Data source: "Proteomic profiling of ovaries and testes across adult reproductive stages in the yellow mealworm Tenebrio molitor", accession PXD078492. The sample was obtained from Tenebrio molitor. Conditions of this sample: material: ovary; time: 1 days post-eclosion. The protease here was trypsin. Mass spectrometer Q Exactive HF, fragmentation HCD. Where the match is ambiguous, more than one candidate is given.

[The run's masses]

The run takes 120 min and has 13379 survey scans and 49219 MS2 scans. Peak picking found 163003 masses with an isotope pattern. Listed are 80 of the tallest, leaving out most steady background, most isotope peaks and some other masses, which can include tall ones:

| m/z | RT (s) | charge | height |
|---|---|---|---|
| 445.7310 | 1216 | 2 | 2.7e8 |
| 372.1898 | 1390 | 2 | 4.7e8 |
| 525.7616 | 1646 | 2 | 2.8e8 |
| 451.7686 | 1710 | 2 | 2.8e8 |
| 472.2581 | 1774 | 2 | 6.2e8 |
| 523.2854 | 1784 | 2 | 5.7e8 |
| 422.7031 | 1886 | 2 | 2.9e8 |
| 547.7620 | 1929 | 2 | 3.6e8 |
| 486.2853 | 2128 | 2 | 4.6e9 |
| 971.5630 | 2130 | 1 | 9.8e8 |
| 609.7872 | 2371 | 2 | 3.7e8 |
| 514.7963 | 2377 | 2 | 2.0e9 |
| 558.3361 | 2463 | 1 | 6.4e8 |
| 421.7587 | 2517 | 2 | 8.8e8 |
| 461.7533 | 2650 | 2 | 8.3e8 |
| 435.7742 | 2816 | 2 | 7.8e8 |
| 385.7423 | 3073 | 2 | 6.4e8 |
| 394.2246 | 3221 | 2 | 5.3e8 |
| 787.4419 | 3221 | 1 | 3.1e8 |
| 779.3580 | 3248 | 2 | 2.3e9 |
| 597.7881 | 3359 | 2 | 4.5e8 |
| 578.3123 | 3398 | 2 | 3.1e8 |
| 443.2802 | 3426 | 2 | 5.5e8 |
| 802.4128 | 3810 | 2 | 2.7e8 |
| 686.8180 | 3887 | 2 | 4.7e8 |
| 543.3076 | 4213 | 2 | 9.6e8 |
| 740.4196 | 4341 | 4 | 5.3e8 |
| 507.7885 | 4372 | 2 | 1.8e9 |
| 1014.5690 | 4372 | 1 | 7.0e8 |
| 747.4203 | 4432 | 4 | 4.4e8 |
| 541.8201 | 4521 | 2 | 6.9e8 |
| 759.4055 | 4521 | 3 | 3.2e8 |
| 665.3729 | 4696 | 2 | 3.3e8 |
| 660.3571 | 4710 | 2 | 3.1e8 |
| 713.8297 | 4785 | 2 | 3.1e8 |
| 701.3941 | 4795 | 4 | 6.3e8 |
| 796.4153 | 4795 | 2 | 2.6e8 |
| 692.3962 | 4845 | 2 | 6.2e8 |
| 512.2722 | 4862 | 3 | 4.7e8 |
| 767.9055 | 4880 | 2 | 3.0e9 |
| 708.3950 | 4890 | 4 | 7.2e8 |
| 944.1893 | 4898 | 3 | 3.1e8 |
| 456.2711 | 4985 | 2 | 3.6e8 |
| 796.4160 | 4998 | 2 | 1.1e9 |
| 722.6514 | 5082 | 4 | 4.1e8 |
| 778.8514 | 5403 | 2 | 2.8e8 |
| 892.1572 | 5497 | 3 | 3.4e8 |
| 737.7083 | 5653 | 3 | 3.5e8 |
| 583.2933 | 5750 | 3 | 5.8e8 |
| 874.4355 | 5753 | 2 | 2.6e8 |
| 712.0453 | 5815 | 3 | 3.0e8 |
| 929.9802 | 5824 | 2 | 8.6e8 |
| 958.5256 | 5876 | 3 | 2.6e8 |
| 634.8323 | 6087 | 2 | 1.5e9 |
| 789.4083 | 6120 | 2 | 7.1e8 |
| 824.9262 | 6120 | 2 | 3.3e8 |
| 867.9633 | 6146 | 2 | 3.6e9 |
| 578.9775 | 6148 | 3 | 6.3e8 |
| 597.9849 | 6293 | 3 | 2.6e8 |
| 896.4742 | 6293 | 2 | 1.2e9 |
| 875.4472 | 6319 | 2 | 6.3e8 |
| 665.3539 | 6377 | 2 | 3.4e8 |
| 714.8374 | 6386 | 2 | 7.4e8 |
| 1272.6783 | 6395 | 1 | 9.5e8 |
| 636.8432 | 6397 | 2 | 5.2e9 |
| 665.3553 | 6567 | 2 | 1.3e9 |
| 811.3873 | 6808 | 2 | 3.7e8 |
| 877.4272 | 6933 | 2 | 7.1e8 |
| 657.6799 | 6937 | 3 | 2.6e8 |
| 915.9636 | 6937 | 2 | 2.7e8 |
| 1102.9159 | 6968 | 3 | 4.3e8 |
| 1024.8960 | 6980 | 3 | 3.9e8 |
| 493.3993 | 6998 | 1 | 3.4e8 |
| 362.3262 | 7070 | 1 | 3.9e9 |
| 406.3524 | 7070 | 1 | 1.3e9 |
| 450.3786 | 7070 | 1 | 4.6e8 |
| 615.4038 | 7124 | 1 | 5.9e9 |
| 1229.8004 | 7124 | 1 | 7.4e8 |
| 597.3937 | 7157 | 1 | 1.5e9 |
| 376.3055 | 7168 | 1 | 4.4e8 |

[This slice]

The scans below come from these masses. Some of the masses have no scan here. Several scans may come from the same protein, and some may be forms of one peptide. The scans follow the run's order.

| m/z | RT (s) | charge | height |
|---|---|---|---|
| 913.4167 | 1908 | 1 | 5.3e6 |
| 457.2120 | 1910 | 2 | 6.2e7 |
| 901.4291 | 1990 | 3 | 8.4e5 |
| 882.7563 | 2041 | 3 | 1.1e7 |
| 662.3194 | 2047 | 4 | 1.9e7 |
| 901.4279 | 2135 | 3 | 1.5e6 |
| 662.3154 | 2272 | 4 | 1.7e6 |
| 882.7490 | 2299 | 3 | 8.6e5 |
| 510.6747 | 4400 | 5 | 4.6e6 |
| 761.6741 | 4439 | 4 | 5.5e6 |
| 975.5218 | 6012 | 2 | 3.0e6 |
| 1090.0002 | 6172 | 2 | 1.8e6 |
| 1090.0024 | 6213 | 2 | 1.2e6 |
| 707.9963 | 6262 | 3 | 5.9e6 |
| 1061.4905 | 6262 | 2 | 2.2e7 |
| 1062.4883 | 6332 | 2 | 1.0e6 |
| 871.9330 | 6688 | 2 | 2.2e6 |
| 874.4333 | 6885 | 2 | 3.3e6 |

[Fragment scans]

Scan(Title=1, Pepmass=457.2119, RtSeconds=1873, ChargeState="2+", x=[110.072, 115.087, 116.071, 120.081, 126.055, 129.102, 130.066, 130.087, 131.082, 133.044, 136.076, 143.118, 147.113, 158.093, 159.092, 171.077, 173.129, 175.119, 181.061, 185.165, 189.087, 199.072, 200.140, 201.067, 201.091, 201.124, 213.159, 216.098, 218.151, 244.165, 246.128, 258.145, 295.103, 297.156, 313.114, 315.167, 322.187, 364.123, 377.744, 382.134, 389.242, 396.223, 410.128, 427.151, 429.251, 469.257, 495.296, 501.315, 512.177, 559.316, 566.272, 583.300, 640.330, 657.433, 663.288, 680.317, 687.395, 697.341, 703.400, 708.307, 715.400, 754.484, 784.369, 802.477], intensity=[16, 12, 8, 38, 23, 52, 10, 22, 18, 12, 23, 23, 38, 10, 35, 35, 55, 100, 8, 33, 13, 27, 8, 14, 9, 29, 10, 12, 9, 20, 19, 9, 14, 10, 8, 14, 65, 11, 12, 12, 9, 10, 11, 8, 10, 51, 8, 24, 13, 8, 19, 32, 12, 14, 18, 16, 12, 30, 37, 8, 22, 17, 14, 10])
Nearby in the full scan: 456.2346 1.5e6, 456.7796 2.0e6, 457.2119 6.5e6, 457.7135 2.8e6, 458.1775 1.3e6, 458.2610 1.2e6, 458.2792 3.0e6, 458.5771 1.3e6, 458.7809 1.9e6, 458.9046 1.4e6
Candidate sequences:
1. ESNNFFR, probability 99%
From: SHSP domain-containing protein (GEV33_008110, A0A8J6HHD5)
Ions assigned:
120.081 imm(F)
158.093 y1-NH3
175.119 y1
189.087 a2
199.072 b2-H2O
313.114 b3-H2O
322.187 y2
469.257 y3
566.272 y4-NH3
583.300 y4
680.317 y5-NH3
697.341 y5
784.369 y6

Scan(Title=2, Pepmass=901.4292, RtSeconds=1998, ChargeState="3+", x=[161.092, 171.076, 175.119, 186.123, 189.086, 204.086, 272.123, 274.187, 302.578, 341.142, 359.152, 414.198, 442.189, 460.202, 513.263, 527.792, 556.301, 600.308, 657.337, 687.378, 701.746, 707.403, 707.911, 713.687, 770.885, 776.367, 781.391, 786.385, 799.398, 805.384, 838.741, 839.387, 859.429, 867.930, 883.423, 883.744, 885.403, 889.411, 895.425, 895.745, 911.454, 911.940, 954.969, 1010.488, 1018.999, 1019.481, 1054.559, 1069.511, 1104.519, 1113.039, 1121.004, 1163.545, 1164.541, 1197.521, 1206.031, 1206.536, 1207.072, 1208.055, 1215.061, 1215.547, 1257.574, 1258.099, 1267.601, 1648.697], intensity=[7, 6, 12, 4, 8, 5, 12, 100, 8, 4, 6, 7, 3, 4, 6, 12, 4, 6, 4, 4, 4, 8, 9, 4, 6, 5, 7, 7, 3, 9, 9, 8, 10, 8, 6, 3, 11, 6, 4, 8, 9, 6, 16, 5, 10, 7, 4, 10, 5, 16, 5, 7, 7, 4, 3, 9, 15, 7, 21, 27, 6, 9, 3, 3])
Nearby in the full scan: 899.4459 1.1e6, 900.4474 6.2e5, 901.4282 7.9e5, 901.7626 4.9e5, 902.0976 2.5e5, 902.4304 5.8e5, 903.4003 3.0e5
Candidate sequences:
1. STTSTSTQSSH(cam)NSGLDVAQRPGGDVR, probability 50%
2. STTSTSTQSSHNSGLD(cam)VAQRPGGDVR, probability 20%
The doubt is over which residue is modified.
From: SHSP domain-containing protein (GEV33_008110, A0A8J6HHD5), if the peptide is right
Ions assigned (first sequence):
161.092 a2
171.076 b2-H2O
175.119 y1
189.086 b2
272.123 b3-H2O
274.187 y2
359.152 b4-H2O
414.198 int. DVAQ
460.202 b5-H2O
527.792 y10^2+
600.308 y6
770.885 y15^2+
859.429 y16-NH3^2+
867.930 y16^2+
895.425 prec-H2O^3+
895.745 prec-NH3^3+
911.454 y17^2+
954.969 y18^2+
1010.488 y19-NH3^2+
1018.999 y19^2+
1054.559 y10
1069.511 y20^2+
1104.519 y21-NH3^2+
1113.039 y21^2+
1163.545 y22^2+
1206.031 b24-H2O^2+
1206.536 b24-NH3^2+
1207.072 y23^2+
1215.061 b24^2+
1648.697 b16

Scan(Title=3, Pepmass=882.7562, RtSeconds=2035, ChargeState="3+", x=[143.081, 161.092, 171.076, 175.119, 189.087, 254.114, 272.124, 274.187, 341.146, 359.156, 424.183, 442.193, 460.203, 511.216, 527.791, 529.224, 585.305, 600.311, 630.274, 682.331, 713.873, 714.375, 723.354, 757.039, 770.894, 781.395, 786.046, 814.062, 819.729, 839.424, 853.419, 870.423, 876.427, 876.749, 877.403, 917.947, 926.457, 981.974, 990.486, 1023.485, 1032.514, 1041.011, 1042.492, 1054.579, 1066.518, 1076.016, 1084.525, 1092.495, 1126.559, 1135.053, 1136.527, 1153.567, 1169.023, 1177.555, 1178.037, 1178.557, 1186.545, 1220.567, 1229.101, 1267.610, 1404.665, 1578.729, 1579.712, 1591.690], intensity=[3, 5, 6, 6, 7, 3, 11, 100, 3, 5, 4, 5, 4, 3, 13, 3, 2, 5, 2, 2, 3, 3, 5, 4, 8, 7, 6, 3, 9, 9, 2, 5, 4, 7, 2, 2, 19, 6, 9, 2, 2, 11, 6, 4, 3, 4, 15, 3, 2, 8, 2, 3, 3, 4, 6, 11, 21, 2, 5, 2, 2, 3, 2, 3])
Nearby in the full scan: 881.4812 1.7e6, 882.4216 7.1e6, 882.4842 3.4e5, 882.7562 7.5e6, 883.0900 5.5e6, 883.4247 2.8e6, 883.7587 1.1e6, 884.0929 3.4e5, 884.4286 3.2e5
Candidate sequences:
1. STTSTSTQSSHNSGLDVAQRPGGDVR selected as M+1, probability 99%
From: SHSP domain-containing protein (GEV33_008110, A0A8J6HHD5)
Ions assigned:
161.092 a2
171.076 b2-H2O
175.119 y1
189.087 b2
272.124 b3-H2O
274.187 y2
359.156 b4-H2O
460.203 b5-H2O
527.791 y10^2+
585.305 y11^2+
600.311 y6
713.873 y14^2+
714.375 y14^2+ 13C
770.894 y15^2+
786.046 y23^3+
819.729 y24^3+
839.424 y16^2+
876.427 prec-H2O^3+
876.749 prec-NH3^3+
917.947 y18-NH3^2+
926.457 y18^2+
981.974 y19-NH3^2+
990.486 y19^2+
1023.485 b20^2+
1041.011 y20^2+
1054.579 y10
1076.016 y21-NH3^2+
1084.525 y21^2+
1135.053 y22^2+
1178.037 b24-NH3^2+
1178.557 y23^2+
1186.545 b24^2+
1220.567 y24-NH3^2+
1229.101 y24^2+
1591.690 b16

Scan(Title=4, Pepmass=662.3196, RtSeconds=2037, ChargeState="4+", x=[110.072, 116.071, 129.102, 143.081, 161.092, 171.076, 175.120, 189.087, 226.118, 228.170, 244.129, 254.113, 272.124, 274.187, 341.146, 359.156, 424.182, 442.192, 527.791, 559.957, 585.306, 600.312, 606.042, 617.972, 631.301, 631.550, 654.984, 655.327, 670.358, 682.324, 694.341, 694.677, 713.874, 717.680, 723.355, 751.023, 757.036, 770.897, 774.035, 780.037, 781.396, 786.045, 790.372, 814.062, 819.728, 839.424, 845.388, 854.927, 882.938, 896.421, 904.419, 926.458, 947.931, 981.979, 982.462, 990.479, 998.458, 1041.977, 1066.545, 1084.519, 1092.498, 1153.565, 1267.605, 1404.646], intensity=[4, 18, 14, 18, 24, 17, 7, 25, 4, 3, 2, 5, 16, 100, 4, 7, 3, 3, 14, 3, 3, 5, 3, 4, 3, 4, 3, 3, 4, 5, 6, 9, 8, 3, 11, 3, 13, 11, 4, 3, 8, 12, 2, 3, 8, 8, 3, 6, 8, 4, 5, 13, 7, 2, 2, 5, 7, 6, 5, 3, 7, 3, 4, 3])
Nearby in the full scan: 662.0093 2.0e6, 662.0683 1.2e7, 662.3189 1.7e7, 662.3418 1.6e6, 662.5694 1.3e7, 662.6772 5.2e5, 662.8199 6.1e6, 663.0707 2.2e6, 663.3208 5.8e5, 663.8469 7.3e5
Candidate sequences:
1. STTSTSTQSSHNSGLDVAQRPGGDVR selected as M+1, probability 99%
From: SHSP domain-containing protein (GEV33_008110, A0A8J6HHD5)
Ions assigned:
110.072 imm(H)
161.092 a2
171.076 b2-H2O
175.120 y1
189.087 b2
272.124 b3-H2O
274.187 y2
359.156 b4-H2O
527.791 y10^2+
559.957 y16^3+
585.306 y11^2+
600.312 y6
617.972 y18^3+
670.358 y13^2+
694.341 y20^3+
694.677 y20^3+ 13C
713.874 y14^2+
723.355 y21^3+
757.036 y22^3+
770.897 y15^2+
786.045 y23^3+
819.728 y24^3+
839.424 y16^2+
882.938 y17^2+
926.458 y18^2+
981.979 y19-NH3^2+
990.479 y19^2+
1084.519 y21^2+

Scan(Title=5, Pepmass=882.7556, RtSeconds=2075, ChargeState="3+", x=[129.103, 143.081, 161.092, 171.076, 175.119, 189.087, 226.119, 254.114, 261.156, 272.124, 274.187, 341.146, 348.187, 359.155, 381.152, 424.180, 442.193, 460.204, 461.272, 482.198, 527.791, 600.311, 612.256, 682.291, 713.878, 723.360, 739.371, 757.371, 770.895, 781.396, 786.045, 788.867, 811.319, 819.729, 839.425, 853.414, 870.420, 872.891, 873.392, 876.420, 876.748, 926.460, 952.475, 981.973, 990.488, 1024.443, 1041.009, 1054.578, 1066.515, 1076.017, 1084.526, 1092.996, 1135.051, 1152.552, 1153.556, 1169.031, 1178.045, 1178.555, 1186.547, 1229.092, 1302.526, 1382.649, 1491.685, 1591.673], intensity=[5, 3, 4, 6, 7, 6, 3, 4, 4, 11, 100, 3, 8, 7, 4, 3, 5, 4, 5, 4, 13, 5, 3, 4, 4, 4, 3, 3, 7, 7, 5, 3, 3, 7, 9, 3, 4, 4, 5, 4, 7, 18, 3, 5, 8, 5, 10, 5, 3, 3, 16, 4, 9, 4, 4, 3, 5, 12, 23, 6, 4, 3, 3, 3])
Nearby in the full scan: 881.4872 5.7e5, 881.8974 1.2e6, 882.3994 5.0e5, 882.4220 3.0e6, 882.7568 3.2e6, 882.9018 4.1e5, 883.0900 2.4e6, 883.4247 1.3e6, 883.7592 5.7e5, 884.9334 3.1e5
Candidate sequences:
1. STTSTSTQSSHNSGLDVAQRPGGDVR selected as M+1, probability 99%
From: SHSP domain-containing protein (GEV33_008110, A0A8J6HHD5)
Ions assigned:
161.092 a2
171.076 b2-H2O
175.119 y1
189.087 b2
272.124 b3-H2O
274.187 y2
359.155 b4-H2O
460.204 b5-H2O
527.791 y10^2+
600.311 y6
682.291 b14^2+
713.878 y14^2+
770.895 y15^2+
786.045 y23^3+
819.729 y24^3+
839.425 y16^2+
853.414 y25^3+
872.891 b18-NH3^2+
873.392 b18-NH3^2+ 13C
876.420 prec-H2O^3+
876.748 prec-NH3^3+
926.460 y18^2+
981.973 y19-NH3^2+
990.488 y19^2+
1041.009 y20^2+
1054.578 y10
1076.017 y21-NH3^2+
1084.526 y21^2+
1135.051 y22^2+
1186.547 b24^2+
1229.092 y24^2+
1591.673 b16

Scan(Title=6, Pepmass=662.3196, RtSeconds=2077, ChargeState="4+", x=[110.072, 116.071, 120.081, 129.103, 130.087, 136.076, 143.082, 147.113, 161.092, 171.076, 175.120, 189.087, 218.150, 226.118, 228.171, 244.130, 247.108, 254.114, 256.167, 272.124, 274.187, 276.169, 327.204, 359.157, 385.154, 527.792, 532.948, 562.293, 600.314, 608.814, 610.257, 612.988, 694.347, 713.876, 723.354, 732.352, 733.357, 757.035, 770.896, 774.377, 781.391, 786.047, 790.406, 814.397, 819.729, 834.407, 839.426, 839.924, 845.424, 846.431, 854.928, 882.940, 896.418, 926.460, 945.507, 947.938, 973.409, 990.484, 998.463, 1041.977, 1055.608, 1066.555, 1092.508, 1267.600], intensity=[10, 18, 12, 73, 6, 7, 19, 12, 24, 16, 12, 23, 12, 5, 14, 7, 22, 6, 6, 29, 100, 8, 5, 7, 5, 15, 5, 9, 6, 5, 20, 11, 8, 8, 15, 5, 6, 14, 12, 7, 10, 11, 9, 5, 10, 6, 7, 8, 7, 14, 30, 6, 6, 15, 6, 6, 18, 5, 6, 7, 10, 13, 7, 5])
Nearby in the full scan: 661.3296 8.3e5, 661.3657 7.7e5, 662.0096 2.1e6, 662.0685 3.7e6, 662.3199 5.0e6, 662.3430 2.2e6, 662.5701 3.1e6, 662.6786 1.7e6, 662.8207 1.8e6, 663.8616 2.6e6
Candidate sequences:
1. STTSTSTQSSHNSGLDVAQRPGGDVR selected as M+1, probability 99%
From: SHSP domain-containing protein (GEV33_008110, A0A8J6HHD5)
Ions assigned:
110.072 imm(H)
161.092 a2
171.076 b2-H2O
175.120 y1
189.087 b2
272.124 b3-H2O
274.187 y2
359.157 b4-H2O
527.792 y10^2+
600.314 y6
610.257 b12^2+
694.347 y20^3+
713.876 y14^2+
723.354 y21^3+
757.035 y22^3+
770.896 y15^2+
786.047 y23^3+
819.729 y24^3+
839.426 y16^2+
839.924 y16^2+ 13C
882.940 y17^2+
926.460 y18^2+
990.484 y19^2+

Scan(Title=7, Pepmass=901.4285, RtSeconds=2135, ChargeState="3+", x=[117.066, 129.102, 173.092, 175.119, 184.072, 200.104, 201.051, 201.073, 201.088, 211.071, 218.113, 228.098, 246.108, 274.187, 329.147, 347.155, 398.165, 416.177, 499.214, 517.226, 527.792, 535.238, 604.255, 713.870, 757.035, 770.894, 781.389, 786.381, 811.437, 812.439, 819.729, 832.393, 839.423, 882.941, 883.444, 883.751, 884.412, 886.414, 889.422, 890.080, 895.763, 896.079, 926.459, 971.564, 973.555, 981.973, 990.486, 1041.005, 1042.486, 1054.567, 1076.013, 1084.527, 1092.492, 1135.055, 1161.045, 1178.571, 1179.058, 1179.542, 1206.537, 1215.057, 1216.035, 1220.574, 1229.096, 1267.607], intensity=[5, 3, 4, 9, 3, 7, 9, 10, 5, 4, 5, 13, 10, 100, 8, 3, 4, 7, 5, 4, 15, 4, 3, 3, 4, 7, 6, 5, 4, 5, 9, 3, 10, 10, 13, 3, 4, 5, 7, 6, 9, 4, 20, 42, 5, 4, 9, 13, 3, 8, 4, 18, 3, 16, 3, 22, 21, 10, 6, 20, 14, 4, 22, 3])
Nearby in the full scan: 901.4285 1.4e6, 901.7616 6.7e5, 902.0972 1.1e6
Candidate sequences:
1. (cam)-STTSTSTQSSHNSGLDVAQRPGGDVR, probability 75%
From: SHSP domain-containing protein (GEV33_008110, A0A8J6HHD5), if the peptide is right
Ions assigned:
117.066 a1
175.119 y1
200.104 int. AQ
218.113 a2
228.098 b2-H2O
246.108 b2
274.187 y2
329.147 b3-H2O
347.155 b3
416.177 b4-H2O
517.226 b5-H2O
527.792 y10^2+
535.238 b5
604.255 b6-H2O
713.870 y14^2+
770.894 y15^2+
819.729 y24^3+
839.423 y16^2+
882.941 y17^2+
883.444 y17^2+ 13C
895.763 prec-NH3^3+
926.459 y18^2+
981.973 y19-NH3^2+
990.486 y19^2+
1041.005 y20^2+
1054.567 y10
1076.013 y21-NH3^2+
1084.527 y21^2+
1135.055 y22^2+
1178.571 y23^2+
1206.537 b24-NH3^2+
1215.057 b24^2+
1220.574 y24-NH3^2+
1229.096 y24^2+

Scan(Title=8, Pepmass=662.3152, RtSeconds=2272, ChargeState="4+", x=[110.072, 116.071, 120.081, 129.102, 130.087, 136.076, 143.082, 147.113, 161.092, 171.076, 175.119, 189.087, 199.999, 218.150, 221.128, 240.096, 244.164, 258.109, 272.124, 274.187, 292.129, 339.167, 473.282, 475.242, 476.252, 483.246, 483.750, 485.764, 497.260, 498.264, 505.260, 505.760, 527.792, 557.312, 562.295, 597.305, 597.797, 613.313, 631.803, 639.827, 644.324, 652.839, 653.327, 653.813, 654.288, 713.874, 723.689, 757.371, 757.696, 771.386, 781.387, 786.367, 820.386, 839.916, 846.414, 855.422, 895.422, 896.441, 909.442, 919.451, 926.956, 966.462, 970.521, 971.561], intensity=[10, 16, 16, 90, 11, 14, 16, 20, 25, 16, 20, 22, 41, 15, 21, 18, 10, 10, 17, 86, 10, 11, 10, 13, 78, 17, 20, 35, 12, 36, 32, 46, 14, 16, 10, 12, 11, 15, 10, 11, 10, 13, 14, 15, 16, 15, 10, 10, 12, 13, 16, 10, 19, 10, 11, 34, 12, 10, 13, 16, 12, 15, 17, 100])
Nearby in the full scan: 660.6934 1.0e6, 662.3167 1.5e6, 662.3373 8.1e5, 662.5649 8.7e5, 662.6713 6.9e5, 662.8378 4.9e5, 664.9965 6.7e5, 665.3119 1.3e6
Candidate sequences:
1. STTSTSTQSSHN(deam)SGLDVAQRPGGDVR, probability 90%
From: SHSP domain-containing protein (GEV33_008110, A0A8J6HHD5)
Ions assigned:
110.072 imm(H)
161.092 a2
171.076 b2-H2O
175.119 y1
189.087 b2
272.124 b3-H2O
274.187 y2
476.252 y14^3+
527.792 y10^2+
713.874 y14^2+
757.371 y22^3+
771.386 y15^2+
786.367 y23^3+
839.916 y16^2+
926.956 y18^2+

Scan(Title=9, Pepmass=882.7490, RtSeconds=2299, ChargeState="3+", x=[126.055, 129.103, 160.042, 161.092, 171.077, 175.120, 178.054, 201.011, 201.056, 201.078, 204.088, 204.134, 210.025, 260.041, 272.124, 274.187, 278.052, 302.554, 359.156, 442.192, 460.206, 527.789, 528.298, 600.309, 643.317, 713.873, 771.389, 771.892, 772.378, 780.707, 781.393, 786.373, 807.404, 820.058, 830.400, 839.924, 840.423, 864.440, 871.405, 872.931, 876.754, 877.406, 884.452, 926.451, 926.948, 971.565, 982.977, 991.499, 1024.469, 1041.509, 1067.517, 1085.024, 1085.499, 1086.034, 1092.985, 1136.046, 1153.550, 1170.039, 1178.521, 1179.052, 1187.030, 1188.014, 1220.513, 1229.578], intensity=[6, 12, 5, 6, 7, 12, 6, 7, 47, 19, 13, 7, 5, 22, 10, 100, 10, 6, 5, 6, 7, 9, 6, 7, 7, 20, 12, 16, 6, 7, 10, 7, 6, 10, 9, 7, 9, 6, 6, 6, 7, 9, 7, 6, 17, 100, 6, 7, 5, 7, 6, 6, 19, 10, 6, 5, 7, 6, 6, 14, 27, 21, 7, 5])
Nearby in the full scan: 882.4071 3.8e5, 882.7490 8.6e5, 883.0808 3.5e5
The same neutral mass as scan 8, at another charge and at about the same time. The peaks in common include scan 8's y1, y2, y10^2+, y14^2+, y15^2+, y16^2+, y18^2+ and y23^3+.
Candidate sequences:
1. STTSTSTQSSHN(deam)SGLDVAQRPGGDVR, probability 98%
From: SHSP domain-containing protein (GEV33_008110, A0A8J6HHD5)
Ions assigned:
161.092 a2
171.077 b2-H2O
175.120 y1
272.124 b3-H2O
274.187 y2
359.156 b4-H2O
460.206 b5-H2O
527.789 y10^2+
600.309 y6
713.873 y14^2+
771.389 y15^2+
771.892 y15^2+ 13C
786.373 y23^3+
820.058 y24^3+
839.924 y16^2+
840.423 y16^2+ 13C
876.754 prec-H2O^3+
884.452 y8
926.948 y18^2+
1041.509 y20^2+
1085.024 y21^2+
1170.039 y23-H2O^2+
1178.521 b24-NH3^2+
1179.052 y23^2+
1187.030 b24^2+
1220.513 b12
1229.578 y24^2+

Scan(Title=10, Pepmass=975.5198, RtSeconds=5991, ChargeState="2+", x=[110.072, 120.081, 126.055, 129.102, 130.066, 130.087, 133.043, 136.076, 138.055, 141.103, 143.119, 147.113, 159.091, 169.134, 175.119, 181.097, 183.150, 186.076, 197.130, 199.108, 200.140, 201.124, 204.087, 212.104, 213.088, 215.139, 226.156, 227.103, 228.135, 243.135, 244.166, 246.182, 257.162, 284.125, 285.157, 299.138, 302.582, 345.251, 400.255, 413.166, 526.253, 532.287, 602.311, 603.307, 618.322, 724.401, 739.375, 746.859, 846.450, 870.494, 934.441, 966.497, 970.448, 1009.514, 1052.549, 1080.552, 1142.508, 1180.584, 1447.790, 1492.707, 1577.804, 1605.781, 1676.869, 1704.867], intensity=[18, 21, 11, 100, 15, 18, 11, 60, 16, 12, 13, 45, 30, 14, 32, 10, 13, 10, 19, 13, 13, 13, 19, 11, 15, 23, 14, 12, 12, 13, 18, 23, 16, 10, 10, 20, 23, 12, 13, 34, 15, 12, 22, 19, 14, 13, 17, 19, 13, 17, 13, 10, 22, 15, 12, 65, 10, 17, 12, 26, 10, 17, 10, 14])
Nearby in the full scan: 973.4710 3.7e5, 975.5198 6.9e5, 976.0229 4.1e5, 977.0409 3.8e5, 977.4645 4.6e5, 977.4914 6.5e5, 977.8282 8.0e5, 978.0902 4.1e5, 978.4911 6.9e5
Candidate sequences:
1. LRFDVSQYAPEE(cam)IVVK, probability 35%
2. LRFDVSQYAPE(cam)EIVVK, probability 35%
The doubt is over which residue is modified.
From: SHSP domain-containing protein (GEV33_008110, A0A8J6HHD5), if the peptide is right
Ions assigned (first sequence):
120.081 imm(F)
129.102 y1-H2O
130.087 y1-NH3
136.076 imm(Y)
147.113 y1
246.182 y2
345.251 y3
413.166 int. PEE(cam)
526.253 int. PEE(cam)I
532.287 b4
746.859 b12^2+
846.450 b7
870.494 y7
1009.514 b8
1052.549 a9
1080.552 b9
1492.707 b12
1577.804 a13
1605.781 b13
1676.869 a14
1704.867 b14

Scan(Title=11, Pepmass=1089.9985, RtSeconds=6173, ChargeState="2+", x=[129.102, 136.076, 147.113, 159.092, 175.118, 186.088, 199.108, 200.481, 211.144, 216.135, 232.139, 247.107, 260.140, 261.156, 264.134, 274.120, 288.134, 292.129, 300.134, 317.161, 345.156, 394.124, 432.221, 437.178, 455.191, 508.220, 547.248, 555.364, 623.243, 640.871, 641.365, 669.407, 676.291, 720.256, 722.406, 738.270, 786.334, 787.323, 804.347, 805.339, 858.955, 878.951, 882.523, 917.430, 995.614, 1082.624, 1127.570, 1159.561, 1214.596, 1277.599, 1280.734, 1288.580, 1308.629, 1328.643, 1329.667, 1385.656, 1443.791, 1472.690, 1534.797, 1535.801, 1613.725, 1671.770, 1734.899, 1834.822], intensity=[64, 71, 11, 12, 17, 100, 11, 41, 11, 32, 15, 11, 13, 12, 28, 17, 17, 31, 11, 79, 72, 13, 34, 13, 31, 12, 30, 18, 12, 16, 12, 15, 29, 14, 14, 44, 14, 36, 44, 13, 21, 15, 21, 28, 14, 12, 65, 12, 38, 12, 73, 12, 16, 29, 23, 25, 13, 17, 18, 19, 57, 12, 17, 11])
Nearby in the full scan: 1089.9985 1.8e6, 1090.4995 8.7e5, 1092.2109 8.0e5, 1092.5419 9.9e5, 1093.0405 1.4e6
Candidate sequences:
1. (cam)-TWYDDLNSPLIQEDGNNK, probability 70%
From: SHSP domain-containing protein (GEV33_008110, A0A8J6HHD5), if the peptide is right
Ions assigned:
129.102 y1-H2O
136.076 imm(Y)
147.113 y1
159.092 imm(W)
211.144 int. PL
261.156 y2
317.161 a2
345.156 b2
394.124 int. YDD
432.221 y4
508.220 b3
547.248 y5
623.243 b4
676.291 y6
720.256 b5-H2O
738.270 b5
786.334 y7-H2O
787.323 y7-NH3
804.347 y7
917.430 y8
1127.570 y10
1214.596 y11
1328.643 y12
1671.770 y15
1834.822 y16

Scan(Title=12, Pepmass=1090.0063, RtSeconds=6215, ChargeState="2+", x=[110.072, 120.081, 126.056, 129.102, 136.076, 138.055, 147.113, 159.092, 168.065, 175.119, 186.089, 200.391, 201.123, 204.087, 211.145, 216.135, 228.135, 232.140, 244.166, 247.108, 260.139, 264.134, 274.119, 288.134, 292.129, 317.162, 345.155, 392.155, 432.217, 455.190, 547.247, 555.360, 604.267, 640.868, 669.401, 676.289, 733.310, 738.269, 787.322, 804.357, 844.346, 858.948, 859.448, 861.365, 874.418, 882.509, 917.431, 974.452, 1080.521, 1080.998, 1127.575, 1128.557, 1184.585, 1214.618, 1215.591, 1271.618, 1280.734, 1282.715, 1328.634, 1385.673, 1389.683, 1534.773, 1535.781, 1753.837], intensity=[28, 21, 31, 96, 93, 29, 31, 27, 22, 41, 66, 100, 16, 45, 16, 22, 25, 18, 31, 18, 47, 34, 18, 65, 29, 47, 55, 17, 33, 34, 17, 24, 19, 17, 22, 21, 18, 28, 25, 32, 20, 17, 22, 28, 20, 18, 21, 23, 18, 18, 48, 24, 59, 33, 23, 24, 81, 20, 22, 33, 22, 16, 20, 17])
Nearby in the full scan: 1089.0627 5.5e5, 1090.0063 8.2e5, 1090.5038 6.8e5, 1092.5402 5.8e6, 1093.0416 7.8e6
Candidate sequences:
1. (cam)-TWYDDLNSPLIQEDGNNK, probability 15%
2. TWYD(cam)DLNSPLIQEDGNNK, probability 5%
3. TWYDD(cam)LNSPLIQEDGNNK, probability 5%
The doubt is over which residue is modified.
From: SHSP domain-containing protein (GEV33_008110, A0A8J6HHD5), if the peptide is right
Ions assigned (first sequence):
129.102 y1-H2O
136.076 imm(Y)
147.113 y1
159.092 imm(W)
317.162 a2
345.155 b2
432.217 y4
547.247 y5
676.289 y6
738.269 b5
787.322 y7-NH3
804.357 y7
917.431 y8
1080.998 prec-H2O^2+
1127.575 y10
1214.618 y11
1328.634 y12

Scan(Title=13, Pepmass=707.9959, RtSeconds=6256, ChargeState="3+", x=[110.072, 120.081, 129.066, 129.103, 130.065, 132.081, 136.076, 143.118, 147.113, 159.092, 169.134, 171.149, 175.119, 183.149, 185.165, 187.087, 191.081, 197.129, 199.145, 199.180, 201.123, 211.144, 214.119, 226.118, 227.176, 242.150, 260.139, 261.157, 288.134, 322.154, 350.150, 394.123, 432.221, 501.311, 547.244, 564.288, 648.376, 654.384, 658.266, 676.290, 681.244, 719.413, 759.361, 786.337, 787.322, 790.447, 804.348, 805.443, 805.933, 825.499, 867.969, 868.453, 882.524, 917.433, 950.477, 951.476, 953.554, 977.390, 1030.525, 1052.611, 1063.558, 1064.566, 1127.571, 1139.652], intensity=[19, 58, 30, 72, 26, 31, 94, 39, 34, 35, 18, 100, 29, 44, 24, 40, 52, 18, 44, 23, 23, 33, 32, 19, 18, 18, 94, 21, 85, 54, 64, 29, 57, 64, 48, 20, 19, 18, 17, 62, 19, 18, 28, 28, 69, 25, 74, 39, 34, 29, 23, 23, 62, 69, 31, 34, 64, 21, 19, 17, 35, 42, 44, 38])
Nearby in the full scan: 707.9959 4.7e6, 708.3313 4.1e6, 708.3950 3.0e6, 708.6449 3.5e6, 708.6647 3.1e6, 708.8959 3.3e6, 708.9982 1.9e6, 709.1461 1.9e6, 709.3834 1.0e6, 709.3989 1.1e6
Candidate sequences:
1. TWYDDLNSPLIQEDGNNK, probability 99%
From: SHSP domain-containing protein (GEV33_008110, A0A8J6HHD5)
Ions assigned:
129.103 y1-H2O
136.076 imm(Y)
147.113 y1
159.092 imm(W)
260.139 a2
261.157 y2
288.134 b2
394.123 int. YDD
432.221 y4
547.244 y5
564.288 y10^2+
676.290 y6
786.337 y7-H2O
787.322 y7-NH3
804.348 y7
917.433 y8
1030.525 y9
1127.571 y10
Probably mixed in: YWLC(cam)AAFGPSIK, 2+, precursor 706.86. Ions: b2 350.150, y6 648.376, y7 719.413, y8 790.447, y9 950.477, y10 1063.558

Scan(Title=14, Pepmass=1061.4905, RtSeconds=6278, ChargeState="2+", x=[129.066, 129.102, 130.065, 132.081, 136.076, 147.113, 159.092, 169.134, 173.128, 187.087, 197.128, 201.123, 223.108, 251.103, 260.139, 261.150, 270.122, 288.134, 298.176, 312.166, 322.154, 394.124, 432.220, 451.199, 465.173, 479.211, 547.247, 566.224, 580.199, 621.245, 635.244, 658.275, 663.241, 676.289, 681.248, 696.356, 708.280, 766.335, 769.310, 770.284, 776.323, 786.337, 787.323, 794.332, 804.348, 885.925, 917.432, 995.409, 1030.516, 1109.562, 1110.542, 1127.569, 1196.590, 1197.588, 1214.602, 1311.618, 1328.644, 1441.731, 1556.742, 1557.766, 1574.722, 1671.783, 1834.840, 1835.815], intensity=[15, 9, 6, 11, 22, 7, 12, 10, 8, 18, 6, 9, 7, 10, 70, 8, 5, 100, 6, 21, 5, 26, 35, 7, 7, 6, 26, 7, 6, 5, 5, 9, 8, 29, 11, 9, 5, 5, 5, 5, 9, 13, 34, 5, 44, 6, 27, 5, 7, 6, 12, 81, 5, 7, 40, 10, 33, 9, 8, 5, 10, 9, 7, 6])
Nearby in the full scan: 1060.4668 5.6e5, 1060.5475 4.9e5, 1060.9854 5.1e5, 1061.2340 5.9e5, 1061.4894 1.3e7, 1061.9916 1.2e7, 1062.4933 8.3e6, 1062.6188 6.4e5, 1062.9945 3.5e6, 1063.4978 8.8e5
Same neutral mass as scan 13, in a different charge state and at about the same time. The peaks in common include scan 13's y1, y4, y5, y6, y7, y8, y9 and y10.
Candidate sequences:
1. TWYDDLNSPLIQEDGNNK, probability 99%
From: SHSP domain-containing protein (GEV33_008110, A0A8J6HHD5)
Ions assigned:
129.102 y1-H2O
136.076 imm(Y)
147.113 y1
159.092 imm(W)
260.139 a2
270.122 b2-H2O
288.134 b2
298.176 int. SPL
394.124 int. YDD
432.220 y4
451.199 b3
547.247 y5
566.224 b4
658.275 y6-H2O
663.241 b5-H2O
676.289 y6
681.248 b5
696.356 int. PLIQED
766.335 a6
776.323 b6-H2O
786.337 y7-H2O
787.323 y7-NH3
794.332 b6
804.348 y7
917.432 y8
995.409 b8
1030.516 y9
1109.562 y10-H2O
1110.542 y10-NH3
1127.569 y10
1196.590 y11-H2O
1197.588 y11-H2O 13C
1214.602 y11
1311.618 y12-NH3
1328.644 y12
1441.731 y13
1556.742 y14
1671.783 y15
1834.840 y16

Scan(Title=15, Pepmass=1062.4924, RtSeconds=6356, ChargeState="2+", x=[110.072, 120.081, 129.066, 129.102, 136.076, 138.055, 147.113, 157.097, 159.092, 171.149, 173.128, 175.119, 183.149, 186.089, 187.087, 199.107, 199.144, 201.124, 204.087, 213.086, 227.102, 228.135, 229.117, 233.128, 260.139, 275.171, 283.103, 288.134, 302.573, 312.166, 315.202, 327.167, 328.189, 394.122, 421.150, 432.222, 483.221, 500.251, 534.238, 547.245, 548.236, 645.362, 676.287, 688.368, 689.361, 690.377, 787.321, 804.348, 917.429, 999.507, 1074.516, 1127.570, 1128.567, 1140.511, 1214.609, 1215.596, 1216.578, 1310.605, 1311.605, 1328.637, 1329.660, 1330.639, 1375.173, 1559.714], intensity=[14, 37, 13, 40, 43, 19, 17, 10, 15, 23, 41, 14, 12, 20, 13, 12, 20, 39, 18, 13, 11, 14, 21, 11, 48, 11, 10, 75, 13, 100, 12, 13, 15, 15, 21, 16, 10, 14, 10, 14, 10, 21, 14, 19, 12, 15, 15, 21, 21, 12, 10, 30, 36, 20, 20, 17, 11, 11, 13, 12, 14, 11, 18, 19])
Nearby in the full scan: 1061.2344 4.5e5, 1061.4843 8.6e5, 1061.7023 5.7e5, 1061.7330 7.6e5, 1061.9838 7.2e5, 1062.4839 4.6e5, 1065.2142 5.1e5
Candidate sequences:
1. TWYDDLNSPLIQEDGNNK selected as M+2, probability 99%
From: SHSP domain-containing protein (GEV33_008110, A0A8J6HHD5)
Ions assigned:
129.102 y1-H2O
136.076 imm(Y)
147.113 y1
159.092 imm(W)
260.139 a2
288.134 b2
394.122 int. YDD
432.222 y4
547.245 y5
676.287 y6
787.321 y7-NH3
804.348 y7
917.429 y8
1127.570 y10
1128.567 y10 13C
1214.609 y11
1311.605 y12-NH3
1328.637 y12

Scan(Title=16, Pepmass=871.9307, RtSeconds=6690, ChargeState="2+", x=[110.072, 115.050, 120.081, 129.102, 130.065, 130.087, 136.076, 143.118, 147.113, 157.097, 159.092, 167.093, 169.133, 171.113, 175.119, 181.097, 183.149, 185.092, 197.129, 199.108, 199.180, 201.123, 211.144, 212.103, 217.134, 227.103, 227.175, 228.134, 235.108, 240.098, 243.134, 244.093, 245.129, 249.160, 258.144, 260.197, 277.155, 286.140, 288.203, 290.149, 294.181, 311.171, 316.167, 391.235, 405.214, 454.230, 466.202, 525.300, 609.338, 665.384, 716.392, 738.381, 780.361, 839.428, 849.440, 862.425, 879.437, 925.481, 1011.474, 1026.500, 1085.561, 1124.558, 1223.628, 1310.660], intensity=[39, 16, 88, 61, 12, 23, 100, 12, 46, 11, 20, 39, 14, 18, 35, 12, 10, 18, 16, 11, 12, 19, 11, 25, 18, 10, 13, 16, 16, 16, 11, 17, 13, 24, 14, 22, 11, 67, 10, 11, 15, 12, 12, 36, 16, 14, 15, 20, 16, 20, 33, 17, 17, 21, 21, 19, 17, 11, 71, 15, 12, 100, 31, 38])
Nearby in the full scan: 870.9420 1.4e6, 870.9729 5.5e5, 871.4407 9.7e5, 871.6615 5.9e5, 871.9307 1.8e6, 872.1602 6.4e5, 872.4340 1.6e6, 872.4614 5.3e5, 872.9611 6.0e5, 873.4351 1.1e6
Candidate sequences:
1. LGDFSVID(cam)TEFSSIR, probability 75%
From: SHSP domain-containing protein (GEV33_008110, A0A8J6HHD5), if the peptide is right
Ions assigned:
120.081 imm(F)
143.118 a2
171.113 b2
175.119 y1
258.144 a3
286.140 b3
288.203 y2
609.338 y5
738.381 y6
839.428 y7
1011.474 y8
1124.558 y9
1223.628 y10
1310.660 y11

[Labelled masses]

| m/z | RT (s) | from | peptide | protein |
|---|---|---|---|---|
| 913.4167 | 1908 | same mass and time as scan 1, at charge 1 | ESNNFFR | SHSP domain-containing protein (A0A8J6HHD5) |
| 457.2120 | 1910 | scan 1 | ESNNFFR | SHSP domain-containing protein (A0A8J6HHD5) |
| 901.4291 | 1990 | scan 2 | STTSTSTQSSH(cam)NSGLDVAQRPGGDVR (uncertain) | SHSP domain-containing protein (A0A8J6HHD5), if the peptide is right |
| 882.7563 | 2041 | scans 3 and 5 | STTSTSTQSSHNSGLDVAQRPGGDVR selected as M+1 | SHSP domain-containing protein (A0A8J6HHD5) |
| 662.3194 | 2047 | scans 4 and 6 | STTSTSTQSSHNSGLDVAQRPGGDVR selected as M+1 | SHSP domain-containing protein (A0A8J6HHD5) |
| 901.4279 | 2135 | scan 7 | (cam)-STTSTSTQSSHNSGLDVAQRPGGDVR (uncertain) | SHSP domain-containing protein (A0A8J6HHD5), if the peptide is right |
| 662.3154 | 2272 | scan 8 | STTSTSTQSSHN(deam)SGLDVAQRPGGDVR | SHSP domain-containing protein (A0A8J6HHD5) |
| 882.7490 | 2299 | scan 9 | STTSTSTQSSHN(deam)SGLDVAQRPGGDVR | SHSP domain-containing protein (A0A8J6HHD5) |
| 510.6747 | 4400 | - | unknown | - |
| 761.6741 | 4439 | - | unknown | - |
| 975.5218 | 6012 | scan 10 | LRFDVSQYAPEE(cam)IVVK (only a guess) | SHSP domain-containing protein (A0A8J6HHD5), if the peptide is right |
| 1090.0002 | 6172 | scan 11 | (cam)-TWYDDLNSPLIQEDGNNK (uncertain) | SHSP domain-containing protein (A0A8J6HHD5), if the peptide is right |
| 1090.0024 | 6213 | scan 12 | (cam)-TWYDDLNSPLIQEDGNNK (only a guess) | SHSP domain-containing protein (A0A8J6HHD5), if the peptide is right |
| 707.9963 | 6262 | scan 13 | TWYDDLNSPLIQEDGNNK | SHSP domain-containing protein (A0A8J6HHD5) |
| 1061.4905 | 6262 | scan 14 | TWYDDLNSPLIQEDGNNK | SHSP domain-containing protein (A0A8J6HHD5) |
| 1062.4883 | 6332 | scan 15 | TWYDDLNSPLIQEDGNNK selected as M+2 | SHSP domain-containing protein (A0A8J6HHD5) |
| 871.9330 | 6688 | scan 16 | LGDFSVID(cam)TEFSSIR (uncertain) | SHSP domain-containing protein (A0A8J6HHD5), if the peptide is right |
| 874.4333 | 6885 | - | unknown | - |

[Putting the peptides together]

- Scans 1, 3, 4, 5, 6, 8, 9, 13, 14 and 15: 3 peptides of SHSP domain-containing protein (GEV33_008110, A0A8J6HHD5). These scans cover residues 52-102 of its 191 residues. Scans 2, 7, 10, 11, 12 and 16 may belong here too.